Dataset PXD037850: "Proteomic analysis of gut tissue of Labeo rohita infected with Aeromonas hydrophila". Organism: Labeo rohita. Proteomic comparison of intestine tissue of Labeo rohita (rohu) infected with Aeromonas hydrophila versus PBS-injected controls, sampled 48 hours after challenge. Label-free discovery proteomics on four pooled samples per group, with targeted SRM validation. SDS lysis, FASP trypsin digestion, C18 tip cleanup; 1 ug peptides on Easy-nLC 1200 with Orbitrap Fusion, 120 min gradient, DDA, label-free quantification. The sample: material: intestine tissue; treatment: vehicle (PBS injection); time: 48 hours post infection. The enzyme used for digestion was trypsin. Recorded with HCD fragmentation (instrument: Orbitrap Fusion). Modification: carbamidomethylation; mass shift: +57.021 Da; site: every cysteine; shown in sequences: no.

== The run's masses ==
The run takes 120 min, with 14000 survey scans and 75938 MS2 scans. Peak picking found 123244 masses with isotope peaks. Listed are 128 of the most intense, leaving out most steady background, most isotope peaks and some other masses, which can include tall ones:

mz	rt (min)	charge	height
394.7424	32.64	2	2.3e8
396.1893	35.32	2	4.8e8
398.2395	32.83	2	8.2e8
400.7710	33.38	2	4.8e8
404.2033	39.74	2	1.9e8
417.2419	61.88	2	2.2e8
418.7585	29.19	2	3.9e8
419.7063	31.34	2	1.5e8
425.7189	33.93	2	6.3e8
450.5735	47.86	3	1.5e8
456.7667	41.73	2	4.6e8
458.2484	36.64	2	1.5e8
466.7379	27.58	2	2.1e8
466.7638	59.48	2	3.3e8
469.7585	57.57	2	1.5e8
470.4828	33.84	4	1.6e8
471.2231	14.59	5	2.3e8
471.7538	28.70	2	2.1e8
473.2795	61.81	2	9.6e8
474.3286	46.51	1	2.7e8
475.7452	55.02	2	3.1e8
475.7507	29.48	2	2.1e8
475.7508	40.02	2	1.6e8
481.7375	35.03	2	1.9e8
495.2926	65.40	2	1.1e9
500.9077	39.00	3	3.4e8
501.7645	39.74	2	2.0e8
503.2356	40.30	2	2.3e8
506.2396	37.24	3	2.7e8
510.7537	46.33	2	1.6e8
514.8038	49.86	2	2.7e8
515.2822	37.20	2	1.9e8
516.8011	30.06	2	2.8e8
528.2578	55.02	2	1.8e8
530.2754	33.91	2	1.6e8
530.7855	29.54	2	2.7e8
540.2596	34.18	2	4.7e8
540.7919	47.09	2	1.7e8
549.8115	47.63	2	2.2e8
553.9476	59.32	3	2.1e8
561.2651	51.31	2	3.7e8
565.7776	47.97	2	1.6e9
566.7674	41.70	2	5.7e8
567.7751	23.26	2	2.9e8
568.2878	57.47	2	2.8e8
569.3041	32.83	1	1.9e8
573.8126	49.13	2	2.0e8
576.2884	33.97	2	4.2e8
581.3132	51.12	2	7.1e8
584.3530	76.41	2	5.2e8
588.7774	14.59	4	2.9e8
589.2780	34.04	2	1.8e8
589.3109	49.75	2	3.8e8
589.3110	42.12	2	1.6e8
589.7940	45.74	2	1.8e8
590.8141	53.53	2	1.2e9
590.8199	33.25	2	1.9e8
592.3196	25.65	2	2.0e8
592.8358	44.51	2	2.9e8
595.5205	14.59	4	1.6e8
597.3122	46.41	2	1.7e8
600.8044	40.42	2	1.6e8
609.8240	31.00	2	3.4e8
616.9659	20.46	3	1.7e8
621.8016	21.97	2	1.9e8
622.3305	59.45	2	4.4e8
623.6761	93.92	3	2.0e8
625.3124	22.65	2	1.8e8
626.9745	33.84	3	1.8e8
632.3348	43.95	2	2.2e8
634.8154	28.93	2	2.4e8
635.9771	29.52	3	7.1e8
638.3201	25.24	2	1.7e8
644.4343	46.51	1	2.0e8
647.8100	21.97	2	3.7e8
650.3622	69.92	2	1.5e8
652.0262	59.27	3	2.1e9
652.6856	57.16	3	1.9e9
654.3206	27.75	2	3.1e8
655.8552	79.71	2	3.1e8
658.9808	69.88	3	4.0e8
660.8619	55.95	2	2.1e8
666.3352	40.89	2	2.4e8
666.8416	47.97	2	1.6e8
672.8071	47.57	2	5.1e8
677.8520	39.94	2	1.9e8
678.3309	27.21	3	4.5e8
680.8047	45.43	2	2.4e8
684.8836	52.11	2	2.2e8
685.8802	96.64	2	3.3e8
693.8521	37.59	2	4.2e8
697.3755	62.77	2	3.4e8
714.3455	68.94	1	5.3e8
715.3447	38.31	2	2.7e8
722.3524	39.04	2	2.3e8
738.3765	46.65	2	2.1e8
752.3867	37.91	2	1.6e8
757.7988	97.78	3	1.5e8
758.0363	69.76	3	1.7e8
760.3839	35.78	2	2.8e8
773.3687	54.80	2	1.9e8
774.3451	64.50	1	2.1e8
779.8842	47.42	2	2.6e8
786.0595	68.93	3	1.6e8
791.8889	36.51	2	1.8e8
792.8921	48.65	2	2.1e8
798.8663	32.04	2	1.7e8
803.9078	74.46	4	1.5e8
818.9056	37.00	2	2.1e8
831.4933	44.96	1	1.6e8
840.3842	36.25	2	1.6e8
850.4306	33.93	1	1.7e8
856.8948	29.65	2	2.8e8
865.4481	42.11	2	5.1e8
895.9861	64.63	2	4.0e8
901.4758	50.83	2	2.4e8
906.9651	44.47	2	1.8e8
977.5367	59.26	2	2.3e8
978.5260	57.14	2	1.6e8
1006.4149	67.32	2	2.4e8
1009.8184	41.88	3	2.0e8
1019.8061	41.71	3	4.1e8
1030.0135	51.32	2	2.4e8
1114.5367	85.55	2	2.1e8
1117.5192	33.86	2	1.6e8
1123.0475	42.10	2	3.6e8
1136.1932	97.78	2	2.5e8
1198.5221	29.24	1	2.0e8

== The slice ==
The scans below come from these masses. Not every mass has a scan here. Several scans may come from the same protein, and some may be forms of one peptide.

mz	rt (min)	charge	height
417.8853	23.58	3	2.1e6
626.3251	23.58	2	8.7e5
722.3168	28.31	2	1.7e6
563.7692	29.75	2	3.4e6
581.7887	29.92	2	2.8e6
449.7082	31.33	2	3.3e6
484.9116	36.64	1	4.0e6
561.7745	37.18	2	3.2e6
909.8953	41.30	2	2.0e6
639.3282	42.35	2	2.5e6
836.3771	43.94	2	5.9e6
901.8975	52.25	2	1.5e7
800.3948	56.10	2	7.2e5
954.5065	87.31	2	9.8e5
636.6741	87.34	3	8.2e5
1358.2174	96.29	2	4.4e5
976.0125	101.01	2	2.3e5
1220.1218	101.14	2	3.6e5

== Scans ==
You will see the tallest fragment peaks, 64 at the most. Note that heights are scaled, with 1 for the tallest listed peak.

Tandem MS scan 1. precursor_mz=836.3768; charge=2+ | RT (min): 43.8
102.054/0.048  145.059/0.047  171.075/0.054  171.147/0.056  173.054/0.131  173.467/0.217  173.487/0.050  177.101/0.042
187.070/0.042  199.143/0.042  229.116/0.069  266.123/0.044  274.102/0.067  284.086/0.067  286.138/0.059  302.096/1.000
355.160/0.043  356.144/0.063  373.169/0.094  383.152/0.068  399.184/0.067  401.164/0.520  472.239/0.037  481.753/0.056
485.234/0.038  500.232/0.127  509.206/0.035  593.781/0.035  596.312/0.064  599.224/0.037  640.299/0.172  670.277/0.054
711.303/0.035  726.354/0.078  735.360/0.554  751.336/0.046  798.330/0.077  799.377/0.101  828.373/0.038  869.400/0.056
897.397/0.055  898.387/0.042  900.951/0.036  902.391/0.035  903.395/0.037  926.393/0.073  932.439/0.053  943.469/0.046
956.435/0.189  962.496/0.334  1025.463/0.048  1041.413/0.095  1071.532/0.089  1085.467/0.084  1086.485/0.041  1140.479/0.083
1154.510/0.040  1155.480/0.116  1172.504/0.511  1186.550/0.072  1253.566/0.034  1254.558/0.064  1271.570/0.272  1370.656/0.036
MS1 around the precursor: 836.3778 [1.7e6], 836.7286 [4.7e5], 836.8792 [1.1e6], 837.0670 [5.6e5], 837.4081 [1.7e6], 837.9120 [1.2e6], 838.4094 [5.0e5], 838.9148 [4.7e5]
Fragment annotation:
640.299	y5
869.400	y7
956.435	y8
1085.467	y9
1172.504	y10
1271.570	y11
1370.656	y12
173.054	b2
302.096	b3
401.164	b4
500.232	b5
229.116	y2-H2O
485.234	y4-H2O
751.336	y6-NH3
1154.510	y10-H2O
1155.480	y10-NH3
1253.566	y11-H2O
1254.558	y11-NH3
284.086	b3-H2O
383.152	b4-H2O
145.059	a2
274.102	a3
373.169	a4
472.239	a5
171.147	int. VV-CO
187.070	int. GE
199.143	int. VV
266.123	int. QH
286.138	int. GEV
509.206	int. HQQD
102.054	imm. E
Assignment: DGEVVSESTQHQQDI (very high)
From: Desmin (H4Q32_008074, A0ABQ8MF67)

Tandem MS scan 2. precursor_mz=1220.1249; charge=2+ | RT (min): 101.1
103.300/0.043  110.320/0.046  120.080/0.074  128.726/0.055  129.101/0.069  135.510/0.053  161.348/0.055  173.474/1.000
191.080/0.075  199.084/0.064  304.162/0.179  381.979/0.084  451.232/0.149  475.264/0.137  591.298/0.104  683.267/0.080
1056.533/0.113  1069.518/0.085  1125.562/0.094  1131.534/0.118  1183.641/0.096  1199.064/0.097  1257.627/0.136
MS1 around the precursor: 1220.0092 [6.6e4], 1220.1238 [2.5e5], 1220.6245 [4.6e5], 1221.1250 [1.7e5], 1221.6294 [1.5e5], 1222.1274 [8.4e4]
Fragment annotation: no assignments
Assignment: unknown

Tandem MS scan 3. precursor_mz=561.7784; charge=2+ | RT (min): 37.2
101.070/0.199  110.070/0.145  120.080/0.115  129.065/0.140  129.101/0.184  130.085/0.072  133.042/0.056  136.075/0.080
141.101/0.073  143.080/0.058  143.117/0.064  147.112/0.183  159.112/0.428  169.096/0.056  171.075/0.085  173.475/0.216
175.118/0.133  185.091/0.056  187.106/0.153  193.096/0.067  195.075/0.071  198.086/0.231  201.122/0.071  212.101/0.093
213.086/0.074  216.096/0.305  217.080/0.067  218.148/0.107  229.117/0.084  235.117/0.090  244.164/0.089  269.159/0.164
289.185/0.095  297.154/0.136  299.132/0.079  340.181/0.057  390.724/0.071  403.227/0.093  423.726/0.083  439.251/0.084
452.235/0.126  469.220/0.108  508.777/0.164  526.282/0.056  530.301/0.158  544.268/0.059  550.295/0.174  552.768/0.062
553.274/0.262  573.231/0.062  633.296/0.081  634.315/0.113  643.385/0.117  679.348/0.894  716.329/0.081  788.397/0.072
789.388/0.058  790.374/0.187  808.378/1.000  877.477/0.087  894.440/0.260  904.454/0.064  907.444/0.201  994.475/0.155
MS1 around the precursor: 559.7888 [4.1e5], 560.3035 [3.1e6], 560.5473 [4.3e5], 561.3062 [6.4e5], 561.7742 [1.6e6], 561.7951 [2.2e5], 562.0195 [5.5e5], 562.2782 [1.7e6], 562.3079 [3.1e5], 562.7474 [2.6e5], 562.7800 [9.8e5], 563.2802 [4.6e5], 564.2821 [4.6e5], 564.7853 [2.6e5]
Fragment annotation:
147.112	y1
218.148	y2
289.185	y3
403.227	y4
550.295	y5
808.378	y7
907.444	y8
994.475	y9
129.065	b2
216.096	b3
129.101	y1-H2O
130.085	y1-NH3
201.122	y2-NH3
790.374	y7-H2O
198.086	b3-H2O
297.154	b4-H2O
101.070	a2
552.768	prec-H2O++
143.080	int. AA
159.112	int. SV-CO
169.096	int. SV-H2O
187.106	int. SV
229.117	int. VE
120.080	imm. F
Assignment: GASVEEFNAAK (high)
From: Enoyl-CoA delta isomerase 2 (H4Q32_020526, A0ABQ8LF00)

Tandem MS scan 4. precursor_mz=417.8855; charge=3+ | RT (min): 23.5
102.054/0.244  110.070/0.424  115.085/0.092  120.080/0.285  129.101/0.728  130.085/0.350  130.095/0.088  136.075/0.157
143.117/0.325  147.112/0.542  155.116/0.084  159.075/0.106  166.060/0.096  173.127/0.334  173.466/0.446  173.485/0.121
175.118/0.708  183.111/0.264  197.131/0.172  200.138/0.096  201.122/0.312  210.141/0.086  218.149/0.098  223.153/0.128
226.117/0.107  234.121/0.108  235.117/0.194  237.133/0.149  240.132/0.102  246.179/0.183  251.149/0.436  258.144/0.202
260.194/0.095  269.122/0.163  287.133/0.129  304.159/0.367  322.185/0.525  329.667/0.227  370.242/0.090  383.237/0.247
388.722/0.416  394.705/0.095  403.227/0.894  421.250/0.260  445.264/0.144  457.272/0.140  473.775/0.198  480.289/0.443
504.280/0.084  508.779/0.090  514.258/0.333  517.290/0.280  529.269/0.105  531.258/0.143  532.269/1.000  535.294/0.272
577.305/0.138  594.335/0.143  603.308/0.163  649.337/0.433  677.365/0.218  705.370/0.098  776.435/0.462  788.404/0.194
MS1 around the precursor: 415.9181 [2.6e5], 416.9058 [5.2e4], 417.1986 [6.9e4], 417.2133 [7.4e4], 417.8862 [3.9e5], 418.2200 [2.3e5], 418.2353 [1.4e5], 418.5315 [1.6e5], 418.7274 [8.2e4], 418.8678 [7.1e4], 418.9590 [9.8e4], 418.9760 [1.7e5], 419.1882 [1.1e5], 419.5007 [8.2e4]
Fragment annotation:
175.118	y1
304.159	y2
403.227	y3
532.269	y4
603.308	y5
251.149	b2
322.185	b3
421.250	b4
535.294	b5
649.337	b6
287.133	y2-NH3
514.258	y4-H2O
517.290	b5-H2O
223.153	a2
102.054	imm. E
110.070	imm. H
Assignment: LHAVNNAEVER (very high)
From: a variant or close relative of Enoyl-CoA delta isomerase 2 (H4Q32_020526, A0ABQ8LF00)

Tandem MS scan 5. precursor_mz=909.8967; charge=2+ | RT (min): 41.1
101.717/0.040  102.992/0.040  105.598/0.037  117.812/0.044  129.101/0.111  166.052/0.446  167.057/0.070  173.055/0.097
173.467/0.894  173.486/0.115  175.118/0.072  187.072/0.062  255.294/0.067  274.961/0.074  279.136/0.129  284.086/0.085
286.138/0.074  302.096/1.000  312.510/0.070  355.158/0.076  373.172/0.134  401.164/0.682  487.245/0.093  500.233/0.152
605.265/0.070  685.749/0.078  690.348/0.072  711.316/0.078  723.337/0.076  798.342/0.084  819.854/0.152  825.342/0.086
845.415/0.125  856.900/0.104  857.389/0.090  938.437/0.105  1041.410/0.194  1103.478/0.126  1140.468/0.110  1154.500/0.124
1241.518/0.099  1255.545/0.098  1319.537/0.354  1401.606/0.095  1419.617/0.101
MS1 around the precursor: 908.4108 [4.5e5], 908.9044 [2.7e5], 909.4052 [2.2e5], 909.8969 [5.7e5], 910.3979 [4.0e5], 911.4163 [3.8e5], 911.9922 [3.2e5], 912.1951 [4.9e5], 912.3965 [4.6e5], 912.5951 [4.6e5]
Compared with scan 1, the neutral mass is about 147.04 Da heavier. The peaks in common include scan 1's b2, b3, b4 and b5. Shifted by that mass: scan 1's y8 to 1103.478 (y9 here), y10 to 1319.537 (y11 here).
Fragment annotation:
166.052	y1
279.136	y2
1103.478	y9
1319.537	y11
173.055	b2
302.096	b3
401.164	b4
500.233	b5
723.337	y6-CH4SO
1255.545	y11-CH4SO
284.086	b3-H2O
373.172	a4
187.072	int. GE
286.138	int. GEV
Assignment: DGEVVSESTQHQQDIM[+15.9949] (high)
From: Desmin (H4Q32_008074, A0ABQ8MF67)

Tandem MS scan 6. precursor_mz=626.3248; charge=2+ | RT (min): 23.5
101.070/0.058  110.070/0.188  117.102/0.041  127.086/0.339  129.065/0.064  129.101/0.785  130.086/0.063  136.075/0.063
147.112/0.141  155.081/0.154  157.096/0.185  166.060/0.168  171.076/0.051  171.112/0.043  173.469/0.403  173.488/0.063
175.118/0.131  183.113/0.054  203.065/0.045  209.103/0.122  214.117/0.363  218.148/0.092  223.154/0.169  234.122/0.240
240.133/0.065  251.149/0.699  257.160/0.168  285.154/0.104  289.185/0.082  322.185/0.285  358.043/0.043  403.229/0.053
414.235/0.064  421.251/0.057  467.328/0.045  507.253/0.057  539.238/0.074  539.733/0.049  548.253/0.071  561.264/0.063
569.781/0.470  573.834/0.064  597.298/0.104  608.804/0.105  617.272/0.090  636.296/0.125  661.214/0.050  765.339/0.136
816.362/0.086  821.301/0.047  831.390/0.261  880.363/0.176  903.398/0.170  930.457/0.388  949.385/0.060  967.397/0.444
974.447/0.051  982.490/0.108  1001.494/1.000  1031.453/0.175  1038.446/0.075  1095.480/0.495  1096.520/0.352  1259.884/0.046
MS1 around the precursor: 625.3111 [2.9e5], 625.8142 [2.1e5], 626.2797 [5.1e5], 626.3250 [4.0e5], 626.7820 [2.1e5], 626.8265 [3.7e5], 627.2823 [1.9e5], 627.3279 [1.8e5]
The same neutral mass as scan 4, at another charge and at about the same time. Recurring here: scan 4's b2, b3, b4, y1 and y3.
Fragment annotation:
175.118	y1
403.229	y3
831.390	y7
930.457	y8
1001.494	y9
569.781	y10++
251.149	b2
322.185	b3
421.251	b4
561.264	y10-NH3++
223.154	a2
110.070	imm. H
Assignment: LHAVNNAEVER (very high)
From: a variant or close relative of Enoyl-CoA delta isomerase 2 (H4Q32_020526, A0ABQ8LF00)
Probably mixed in: GVGASDEEM[+15.9949]AAAK [z=2] - y1 147.112, b2 157.096, b3 214.117, y2 218.148, b4 285.154, y3 289.185, y5 507.253, y6 636.296, y7 765.339, y8 880.363, y9 967.397

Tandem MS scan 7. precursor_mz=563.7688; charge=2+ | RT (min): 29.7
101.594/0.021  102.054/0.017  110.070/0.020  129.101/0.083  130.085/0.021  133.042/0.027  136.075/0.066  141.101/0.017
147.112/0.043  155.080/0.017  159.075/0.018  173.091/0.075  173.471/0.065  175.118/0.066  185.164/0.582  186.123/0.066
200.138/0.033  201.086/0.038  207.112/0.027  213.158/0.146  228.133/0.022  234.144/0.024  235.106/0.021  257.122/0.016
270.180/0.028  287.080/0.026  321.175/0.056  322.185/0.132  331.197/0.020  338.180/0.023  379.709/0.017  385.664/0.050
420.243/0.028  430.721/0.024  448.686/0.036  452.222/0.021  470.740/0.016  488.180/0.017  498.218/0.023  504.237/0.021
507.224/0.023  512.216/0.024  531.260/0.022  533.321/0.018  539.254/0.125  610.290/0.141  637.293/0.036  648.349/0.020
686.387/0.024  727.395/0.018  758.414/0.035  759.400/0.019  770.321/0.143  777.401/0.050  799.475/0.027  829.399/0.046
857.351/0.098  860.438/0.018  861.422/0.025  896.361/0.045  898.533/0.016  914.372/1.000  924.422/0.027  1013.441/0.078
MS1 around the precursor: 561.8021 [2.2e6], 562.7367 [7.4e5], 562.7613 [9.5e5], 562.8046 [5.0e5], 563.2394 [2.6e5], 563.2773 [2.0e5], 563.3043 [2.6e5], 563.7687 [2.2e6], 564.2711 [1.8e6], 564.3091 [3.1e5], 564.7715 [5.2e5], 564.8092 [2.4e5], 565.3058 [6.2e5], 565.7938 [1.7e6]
Fragment annotation:
175.118	y1
338.180	y2
452.222	y3
539.254	y4
610.290	y5
770.321	y6
385.664	y6++
857.351	y7
914.372	y8
1013.441	y9
507.224	y9++
213.158	b2
270.180	b3
896.361	y8-H2O
448.686	y8-H2O++
498.218	y9-H2O++
185.164	a2
159.075	int. AS
133.042	imm. C(cam)
136.075	imm. Y
Assignment: LVGSCASNYR (very high)
From: Kunitz-type U19-barytoxin-Tl1a (H4Q32_018330, A0ABQ8LC14)
Probably mixed in: AEM[+15.9949]EDLVSSK [z=2] - y1 147.112, b2 201.086, y2 234.144, y3 321.175, y4 420.243, y6 648.349, y8 924.422

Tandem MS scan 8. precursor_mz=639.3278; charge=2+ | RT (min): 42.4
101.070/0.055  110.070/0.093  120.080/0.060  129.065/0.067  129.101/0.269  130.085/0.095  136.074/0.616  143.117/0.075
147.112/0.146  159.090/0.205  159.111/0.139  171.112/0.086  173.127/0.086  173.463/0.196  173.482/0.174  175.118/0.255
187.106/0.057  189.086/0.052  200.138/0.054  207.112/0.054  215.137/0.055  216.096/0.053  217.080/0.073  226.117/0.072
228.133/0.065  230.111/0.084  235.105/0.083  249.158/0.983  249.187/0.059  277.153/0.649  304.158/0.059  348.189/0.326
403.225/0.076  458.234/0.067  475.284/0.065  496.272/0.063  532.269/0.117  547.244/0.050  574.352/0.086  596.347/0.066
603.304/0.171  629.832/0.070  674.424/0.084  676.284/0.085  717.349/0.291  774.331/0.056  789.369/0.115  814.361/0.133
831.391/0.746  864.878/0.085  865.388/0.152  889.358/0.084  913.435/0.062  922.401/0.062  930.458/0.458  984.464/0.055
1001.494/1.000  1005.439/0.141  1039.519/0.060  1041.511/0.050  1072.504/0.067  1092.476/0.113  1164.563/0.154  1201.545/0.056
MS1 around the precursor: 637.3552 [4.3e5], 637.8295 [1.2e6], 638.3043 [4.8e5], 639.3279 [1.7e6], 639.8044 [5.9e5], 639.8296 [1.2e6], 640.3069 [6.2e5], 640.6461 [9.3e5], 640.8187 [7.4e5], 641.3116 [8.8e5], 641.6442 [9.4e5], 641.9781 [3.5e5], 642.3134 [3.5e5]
Fragment annotation:
175.118	y1
304.158	y2
403.225	y3
532.269	y4
603.304	y5
717.349	y6
831.391	y7
930.458	y8
1001.494	y9
1164.563	y10
277.153	b2
348.189	b3
814.361	y7-NH3
913.435	y8-NH3
984.464	y9-NH3
249.158	a2
143.117	int. AV-CO
171.112	int. AV
207.112	int. YA-CO
235.105	int. YA
136.074	imm. Y
Assignment: LYAVNNAEVER (very high)
From: Enoyl-CoA delta isomerase 2 (H4Q32_020526, A0ABQ8LF00)

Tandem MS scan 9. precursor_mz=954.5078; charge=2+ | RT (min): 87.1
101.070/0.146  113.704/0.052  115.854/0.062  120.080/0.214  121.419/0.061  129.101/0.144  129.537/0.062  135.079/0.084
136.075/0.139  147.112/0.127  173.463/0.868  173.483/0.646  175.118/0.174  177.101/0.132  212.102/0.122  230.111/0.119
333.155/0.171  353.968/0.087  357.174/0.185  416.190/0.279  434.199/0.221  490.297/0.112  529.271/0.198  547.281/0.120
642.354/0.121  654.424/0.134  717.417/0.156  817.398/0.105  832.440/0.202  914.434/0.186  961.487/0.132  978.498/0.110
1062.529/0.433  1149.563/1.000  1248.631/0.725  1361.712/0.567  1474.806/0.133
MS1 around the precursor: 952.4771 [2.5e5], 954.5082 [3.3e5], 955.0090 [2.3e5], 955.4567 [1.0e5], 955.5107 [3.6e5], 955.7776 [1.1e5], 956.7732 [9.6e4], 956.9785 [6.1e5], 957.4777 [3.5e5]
Fragment annotation:
175.118	y1
490.297	y4
717.417	y6
832.440	y7
961.487	y8
1062.529	y9
1149.563	y10
1248.631	y11
1361.712	y12
1474.806	y13
333.155	b3
434.199	b4
547.281	b5
416.190	b4-H2O
529.271	b5-H2O
642.354	b6-H2O
177.101	a2
212.102	int. QT-H2O
230.111	int. QT
101.070	imm. Q
120.080	imm. F
Assignment: GFQTLLVSTEDNITTIR (very high)
From: Enoyl-CoA delta isomerase 2 (H4Q32_020526, A0ABQ8LF00)

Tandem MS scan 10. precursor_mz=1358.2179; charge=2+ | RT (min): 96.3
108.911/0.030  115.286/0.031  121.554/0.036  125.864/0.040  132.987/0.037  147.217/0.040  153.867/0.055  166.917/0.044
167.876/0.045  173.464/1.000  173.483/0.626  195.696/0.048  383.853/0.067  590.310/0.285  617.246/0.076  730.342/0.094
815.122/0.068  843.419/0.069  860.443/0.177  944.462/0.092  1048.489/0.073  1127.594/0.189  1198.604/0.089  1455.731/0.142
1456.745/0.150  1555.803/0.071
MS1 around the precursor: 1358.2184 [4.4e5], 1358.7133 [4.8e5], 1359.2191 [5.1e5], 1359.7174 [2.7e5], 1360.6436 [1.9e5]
Fragment annotation:
590.310	y6
1127.594	y12
1455.731	y16
860.443	b7
617.246	b5-NH3
730.342	b6-NH3
843.419	b7-NH3
944.462	b8-NH3
1456.745	y16 iso1
Assignment: QQYVDLITSLVGAEAPAVAAQPTGSTK (low)
From: Enoyl-CoA delta isomerase 2 (H4Q32_020526, A0ABQ8LF00), if the peptide is right

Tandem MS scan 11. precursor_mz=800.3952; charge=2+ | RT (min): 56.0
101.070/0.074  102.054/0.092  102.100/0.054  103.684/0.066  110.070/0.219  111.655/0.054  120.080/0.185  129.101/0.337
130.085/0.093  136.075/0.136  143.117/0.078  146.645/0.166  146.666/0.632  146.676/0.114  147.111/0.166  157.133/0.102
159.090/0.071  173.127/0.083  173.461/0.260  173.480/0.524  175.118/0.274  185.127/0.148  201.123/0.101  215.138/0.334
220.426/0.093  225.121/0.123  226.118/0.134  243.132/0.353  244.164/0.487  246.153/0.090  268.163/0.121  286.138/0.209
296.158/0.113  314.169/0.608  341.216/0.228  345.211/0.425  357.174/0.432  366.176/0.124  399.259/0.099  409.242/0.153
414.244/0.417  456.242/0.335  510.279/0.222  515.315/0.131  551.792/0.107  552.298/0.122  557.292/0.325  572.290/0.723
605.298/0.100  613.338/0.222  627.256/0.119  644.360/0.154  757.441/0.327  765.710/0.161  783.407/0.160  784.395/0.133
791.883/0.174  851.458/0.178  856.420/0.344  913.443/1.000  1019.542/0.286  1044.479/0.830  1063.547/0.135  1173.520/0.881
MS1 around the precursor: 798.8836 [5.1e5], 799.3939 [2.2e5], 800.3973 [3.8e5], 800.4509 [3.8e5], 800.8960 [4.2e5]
Fragment annotation:
175.118	y1
246.153	y2
414.244	y4
613.338	y6
856.420	y9
913.443	y10
1044.479	y11
1173.520	y12
243.132	b2
314.169	b3
225.121	b2-H2O
296.158	b3-H2O
409.242	b4-H2O
102.054	a1
215.138	a2
101.070	imm. Q
Assignment: ELAIEMGGGEAQPAAR (very high)
From: Kunitz-type U19-barytoxin-Tl1a (H4Q32_018330, A0ABQ8LC14)

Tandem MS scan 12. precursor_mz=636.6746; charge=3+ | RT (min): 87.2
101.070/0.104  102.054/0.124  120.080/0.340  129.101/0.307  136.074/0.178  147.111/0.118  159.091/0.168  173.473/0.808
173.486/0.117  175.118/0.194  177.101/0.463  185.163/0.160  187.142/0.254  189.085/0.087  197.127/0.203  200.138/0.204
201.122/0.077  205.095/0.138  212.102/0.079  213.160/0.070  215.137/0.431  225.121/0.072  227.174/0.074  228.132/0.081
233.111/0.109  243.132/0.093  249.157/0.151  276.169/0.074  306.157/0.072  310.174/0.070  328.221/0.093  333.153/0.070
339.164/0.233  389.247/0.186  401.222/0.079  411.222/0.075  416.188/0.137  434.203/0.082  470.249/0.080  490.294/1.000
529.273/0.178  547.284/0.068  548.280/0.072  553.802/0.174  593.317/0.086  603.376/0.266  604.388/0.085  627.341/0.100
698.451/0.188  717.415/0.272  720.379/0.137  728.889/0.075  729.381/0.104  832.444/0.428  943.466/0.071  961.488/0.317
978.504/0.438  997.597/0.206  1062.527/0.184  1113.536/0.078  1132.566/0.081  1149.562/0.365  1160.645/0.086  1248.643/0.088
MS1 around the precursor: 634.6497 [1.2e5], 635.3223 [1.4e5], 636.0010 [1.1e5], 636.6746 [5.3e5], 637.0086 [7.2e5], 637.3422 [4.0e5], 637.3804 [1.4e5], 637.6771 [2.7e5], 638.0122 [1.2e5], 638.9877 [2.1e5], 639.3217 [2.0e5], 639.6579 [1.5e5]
The same neutral mass as scan 9, in a different charge state and at about the same time. Recurring here: scan 9's y1, y4, y6, y7, y8, y9, y10 and y11.
Fragment annotation:
175.118	y1
389.247	y3
490.294	y4
603.376	y5
717.415	y6
832.444	y7
961.488	y8
1062.527	y9
1149.562	y10
1248.643	y11
205.095	b2
333.153	b3
434.203	b4
547.284	b5
943.466	y8-H2O
728.889	y13-H2O++
729.381	y13-NH3++
416.188	b4-H2O
529.273	b5-H2O
177.101	a2
185.163	int. LV-CO
187.142	int. TL-CO
189.085	int. ST
197.127	int. TL-H2O
200.138	int. NI-CO
213.160	int. LV
215.137	int. TL
227.174	int. LL
228.132	int. NI
328.221	int. TLL
101.070	imm. Q
102.054	imm. E
120.080	imm. F
Assignment: GFQTLLVSTEDNITTIR (very high)
From: Enoyl-CoA delta isomerase 2 (H4Q32_020526, A0ABQ8LF00)

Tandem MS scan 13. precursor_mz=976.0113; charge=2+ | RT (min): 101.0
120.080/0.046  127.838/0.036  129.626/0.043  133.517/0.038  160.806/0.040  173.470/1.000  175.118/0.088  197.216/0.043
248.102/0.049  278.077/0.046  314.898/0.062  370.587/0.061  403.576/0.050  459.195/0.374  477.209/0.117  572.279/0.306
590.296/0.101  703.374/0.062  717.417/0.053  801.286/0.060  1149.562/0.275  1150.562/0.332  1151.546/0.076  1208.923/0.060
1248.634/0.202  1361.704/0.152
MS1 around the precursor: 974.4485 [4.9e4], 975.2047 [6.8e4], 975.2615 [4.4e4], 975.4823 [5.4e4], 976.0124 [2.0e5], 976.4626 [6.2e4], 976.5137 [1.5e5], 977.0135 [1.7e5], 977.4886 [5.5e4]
Fragment annotation:
175.118	y1
717.417	y6
1149.562	y10
1248.634	y11
1361.704	y12
248.102	b2
477.209	b4
590.296	b5
703.374	b6
459.195	b4-H2O
572.279	b5-H2O
120.080	imm. F
1150.562	y10 iso1
Assignment: [+43.0058]-GFQTLLVSTEDNITTIR (low)
From: Enoyl-CoA delta isomerase 2 (H4Q32_020526, A0ABQ8LF00), if the peptide is right

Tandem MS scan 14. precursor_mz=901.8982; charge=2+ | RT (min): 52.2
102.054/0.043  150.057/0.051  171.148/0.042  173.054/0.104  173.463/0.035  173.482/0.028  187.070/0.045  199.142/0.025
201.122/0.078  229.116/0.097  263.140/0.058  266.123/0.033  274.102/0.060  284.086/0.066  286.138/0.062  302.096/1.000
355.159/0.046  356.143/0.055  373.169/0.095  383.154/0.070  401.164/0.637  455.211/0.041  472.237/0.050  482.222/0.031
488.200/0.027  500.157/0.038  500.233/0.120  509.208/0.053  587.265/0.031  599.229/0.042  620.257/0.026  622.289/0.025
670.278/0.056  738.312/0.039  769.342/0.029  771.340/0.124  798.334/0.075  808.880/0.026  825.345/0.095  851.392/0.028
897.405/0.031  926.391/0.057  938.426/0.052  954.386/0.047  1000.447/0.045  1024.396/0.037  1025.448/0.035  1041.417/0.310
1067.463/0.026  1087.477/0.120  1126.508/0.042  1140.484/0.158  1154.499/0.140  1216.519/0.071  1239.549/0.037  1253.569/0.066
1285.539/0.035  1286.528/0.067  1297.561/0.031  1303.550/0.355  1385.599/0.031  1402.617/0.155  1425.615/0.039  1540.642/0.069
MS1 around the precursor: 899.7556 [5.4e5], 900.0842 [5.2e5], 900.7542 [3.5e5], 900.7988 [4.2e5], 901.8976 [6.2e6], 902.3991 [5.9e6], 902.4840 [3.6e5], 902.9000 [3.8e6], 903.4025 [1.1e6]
Relative to scan 5, the neutral mass is about 16.00 Da lighter. The peaks in common include scan 5's b2, b3, b4 and b5. Shifted by that mass: that scan's y1 to 150.057, y2 to 263.140, y9 to 1087.477, y11 to 1303.550.
Fragment annotation:
150.057	y1
263.140	y2
771.340	y6
1000.447	y8
1087.477	y9
1216.519	y10
1303.550	y11
1402.617	y12
173.054	b2
302.096	b3
401.164	b4
500.233	b5
587.265	b6
1297.561	b12
1425.615	b13
1540.642	b14
1285.539	y11-H2O
1286.528	y11-NH3
1385.599	y12-NH3
284.086	b3-H2O
383.154	b4-H2O
482.222	b5-H2O
274.102	a3
373.169	a4
472.237	a5
171.148	int. VV-CO
187.070	int. GE
199.142	int. VV
201.122	int. EV-CO
229.116	int. EV
266.123	int. QH
286.138	int. GEV
509.208	int. HQQD
102.054	imm. E
Assignment: DGEVVSESTQHQQDIM (very high)
From: Desmin (H4Q32_008074, A0ABQ8MF67)

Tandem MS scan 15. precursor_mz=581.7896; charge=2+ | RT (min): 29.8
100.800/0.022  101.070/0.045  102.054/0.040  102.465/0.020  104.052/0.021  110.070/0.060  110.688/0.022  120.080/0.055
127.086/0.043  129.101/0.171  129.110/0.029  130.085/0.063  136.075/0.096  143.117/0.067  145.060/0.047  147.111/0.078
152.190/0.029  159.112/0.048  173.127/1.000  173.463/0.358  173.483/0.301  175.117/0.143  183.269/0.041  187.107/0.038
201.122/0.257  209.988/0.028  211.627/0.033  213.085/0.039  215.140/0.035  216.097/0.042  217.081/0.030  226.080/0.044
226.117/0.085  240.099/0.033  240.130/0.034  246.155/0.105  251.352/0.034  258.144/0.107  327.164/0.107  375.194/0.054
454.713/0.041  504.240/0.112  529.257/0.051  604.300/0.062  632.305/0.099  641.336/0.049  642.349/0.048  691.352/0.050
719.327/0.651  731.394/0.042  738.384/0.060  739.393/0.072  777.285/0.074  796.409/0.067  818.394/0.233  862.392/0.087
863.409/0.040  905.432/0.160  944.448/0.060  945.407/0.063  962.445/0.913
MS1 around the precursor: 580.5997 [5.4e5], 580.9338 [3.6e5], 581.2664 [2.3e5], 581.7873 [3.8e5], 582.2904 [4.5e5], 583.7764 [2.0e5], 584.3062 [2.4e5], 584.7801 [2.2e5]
Fragment annotation:
175.117	y1
246.155	y2
375.194	y3
504.240	y4
632.305	y5
719.327	y6
818.394	y7
905.432	y8
962.445	y9
201.122	b2
258.144	b3
944.448	y9-H2O
945.407	y9-NH3
529.257	y10-H2O++
240.130	b3-H2O
327.164	b4-H2O
173.127	a2
145.060	int. GS
159.112	int. SV-CO
187.107	int. SV
216.097	int. SQ
101.070	imm. Q
102.054	imm. E
Assignment: SLGSVSQEEAR (very high)
From: Enoyl-CoA delta isomerase 2 (H4Q32_020526, A0ABQ8LF00)

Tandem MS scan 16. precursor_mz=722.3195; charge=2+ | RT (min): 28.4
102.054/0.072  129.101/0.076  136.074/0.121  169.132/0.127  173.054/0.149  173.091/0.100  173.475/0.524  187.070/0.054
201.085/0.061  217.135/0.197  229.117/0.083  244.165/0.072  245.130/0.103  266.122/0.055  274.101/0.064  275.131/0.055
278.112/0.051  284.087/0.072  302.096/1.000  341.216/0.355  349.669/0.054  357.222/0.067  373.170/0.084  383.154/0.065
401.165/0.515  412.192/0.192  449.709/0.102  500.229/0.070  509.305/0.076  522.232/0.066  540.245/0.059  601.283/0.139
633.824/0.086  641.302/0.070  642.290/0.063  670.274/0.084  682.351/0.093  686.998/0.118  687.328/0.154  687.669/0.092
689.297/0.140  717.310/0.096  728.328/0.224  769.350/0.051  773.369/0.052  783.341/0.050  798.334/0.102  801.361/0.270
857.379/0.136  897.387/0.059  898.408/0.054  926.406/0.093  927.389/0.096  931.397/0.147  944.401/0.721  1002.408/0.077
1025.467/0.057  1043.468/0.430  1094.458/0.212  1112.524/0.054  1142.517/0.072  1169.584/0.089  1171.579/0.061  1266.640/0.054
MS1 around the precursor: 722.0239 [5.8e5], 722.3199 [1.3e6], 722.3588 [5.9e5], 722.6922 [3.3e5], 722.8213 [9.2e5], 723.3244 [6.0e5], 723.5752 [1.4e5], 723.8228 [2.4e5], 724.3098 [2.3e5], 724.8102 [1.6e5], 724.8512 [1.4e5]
Compared with scan 1, this peptide measures about 228.11 Da lighter. Recurring here: scan 1's b2, b3, b4 and b5. Shifted by that mass: that scan's y5 to 412.192 (y3 here), y8 to 728.328 (y6 here), y10 to 944.401 (y8 here), y11 to 1043.468 (y9 here).
Fragment annotation:
275.131	y2
412.192	y3
540.245	y4
641.302	y5
728.328	y6
857.379	y7
944.401	y8
1043.468	y9
522.232	y9++
173.054	b2
302.096	b3
401.165	b4
500.229	b5
1025.467	y9-H2O
284.087	b3-H2O
383.154	b4-H2O
274.101	a3
373.170	a4
187.070	int. GE
229.117	int. EV
266.122	int. QH
102.054	imm. E
Assignment: DGEVVSESTQHQQ (very high)
From: Desmin (H4Q32_008074, A0ABQ8MF67)

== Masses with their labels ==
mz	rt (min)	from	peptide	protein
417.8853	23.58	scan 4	LHAVNNAEVER	a variant or close relative of Enoyl-CoA delta isomerase 2 (A0ABQ8LF00)
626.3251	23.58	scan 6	LHAVNNAEVER	a variant or close relative of Enoyl-CoA delta isomerase 2 (A0ABQ8LF00)
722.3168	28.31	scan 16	DGEVVSESTQHQQ	Desmin (A0ABQ8MF67)
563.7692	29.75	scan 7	LVGSCASNYR	Kunitz-type U19-barytoxin-Tl1a (A0ABQ8LC14)
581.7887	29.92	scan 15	SLGSVSQEEAR	Enoyl-CoA delta isomerase 2 (A0ABQ8LF00)
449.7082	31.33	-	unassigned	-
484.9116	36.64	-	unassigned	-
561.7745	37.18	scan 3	GASVEEFNAAK	Enoyl-CoA delta isomerase 2 (A0ABQ8LF00)
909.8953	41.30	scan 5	DGEVVSESTQHQQDIM[+15.9949]	Desmin (A0ABQ8MF67)
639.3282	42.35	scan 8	LYAVNNAEVER	Enoyl-CoA delta isomerase 2 (A0ABQ8LF00)
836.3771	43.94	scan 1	DGEVVSESTQHQQDI	Desmin (A0ABQ8MF67)
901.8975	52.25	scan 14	DGEVVSESTQHQQDIM	Desmin (A0ABQ8MF67)
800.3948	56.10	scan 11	ELAIEMGGGEAQPAAR	Kunitz-type U19-barytoxin-Tl1a (A0ABQ8LC14)
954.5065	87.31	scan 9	GFQTLLVSTEDNITTIR	Enoyl-CoA delta isomerase 2 (A0ABQ8LF00)
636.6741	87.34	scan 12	GFQTLLVSTEDNITTIR	Enoyl-CoA delta isomerase 2 (A0ABQ8LF00)
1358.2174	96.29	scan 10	QQYVDLITSLVGAEAPAVAAQPTGSTK (uncertain)	Enoyl-CoA delta isomerase 2 (A0ABQ8LF00), if the peptide is right
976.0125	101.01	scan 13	[+43.0058]-GFQTLLVSTEDNITTIR (only a guess)	Enoyl-CoA delta isomerase 2 (A0ABQ8LF00), if the peptide is right
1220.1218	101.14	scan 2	unassigned	-

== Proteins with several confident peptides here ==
- Scans 1, 5, 14 and 16: 3 peptides of Desmin (H4Q32_008074, A0ABQ8MF67). These scans cover residues 441-456 of its 456 residues.
- Scans 3, 4, 6, 8, 9, 12 and 15: 5 peptides of Enoyl-CoA delta isomerase 2 (H4Q32_020526, A0ABQ8LF00) or of its close relatives. Scans 10 and 13 may belong here too.
- Scans 7 and 11: 2 peptides of Kunitz-type U19-barytoxin-Tl1a (H4Q32_018330, A0ABQ8LC14). These scans cover residues 106-115 and 220-235 of its 238 residues.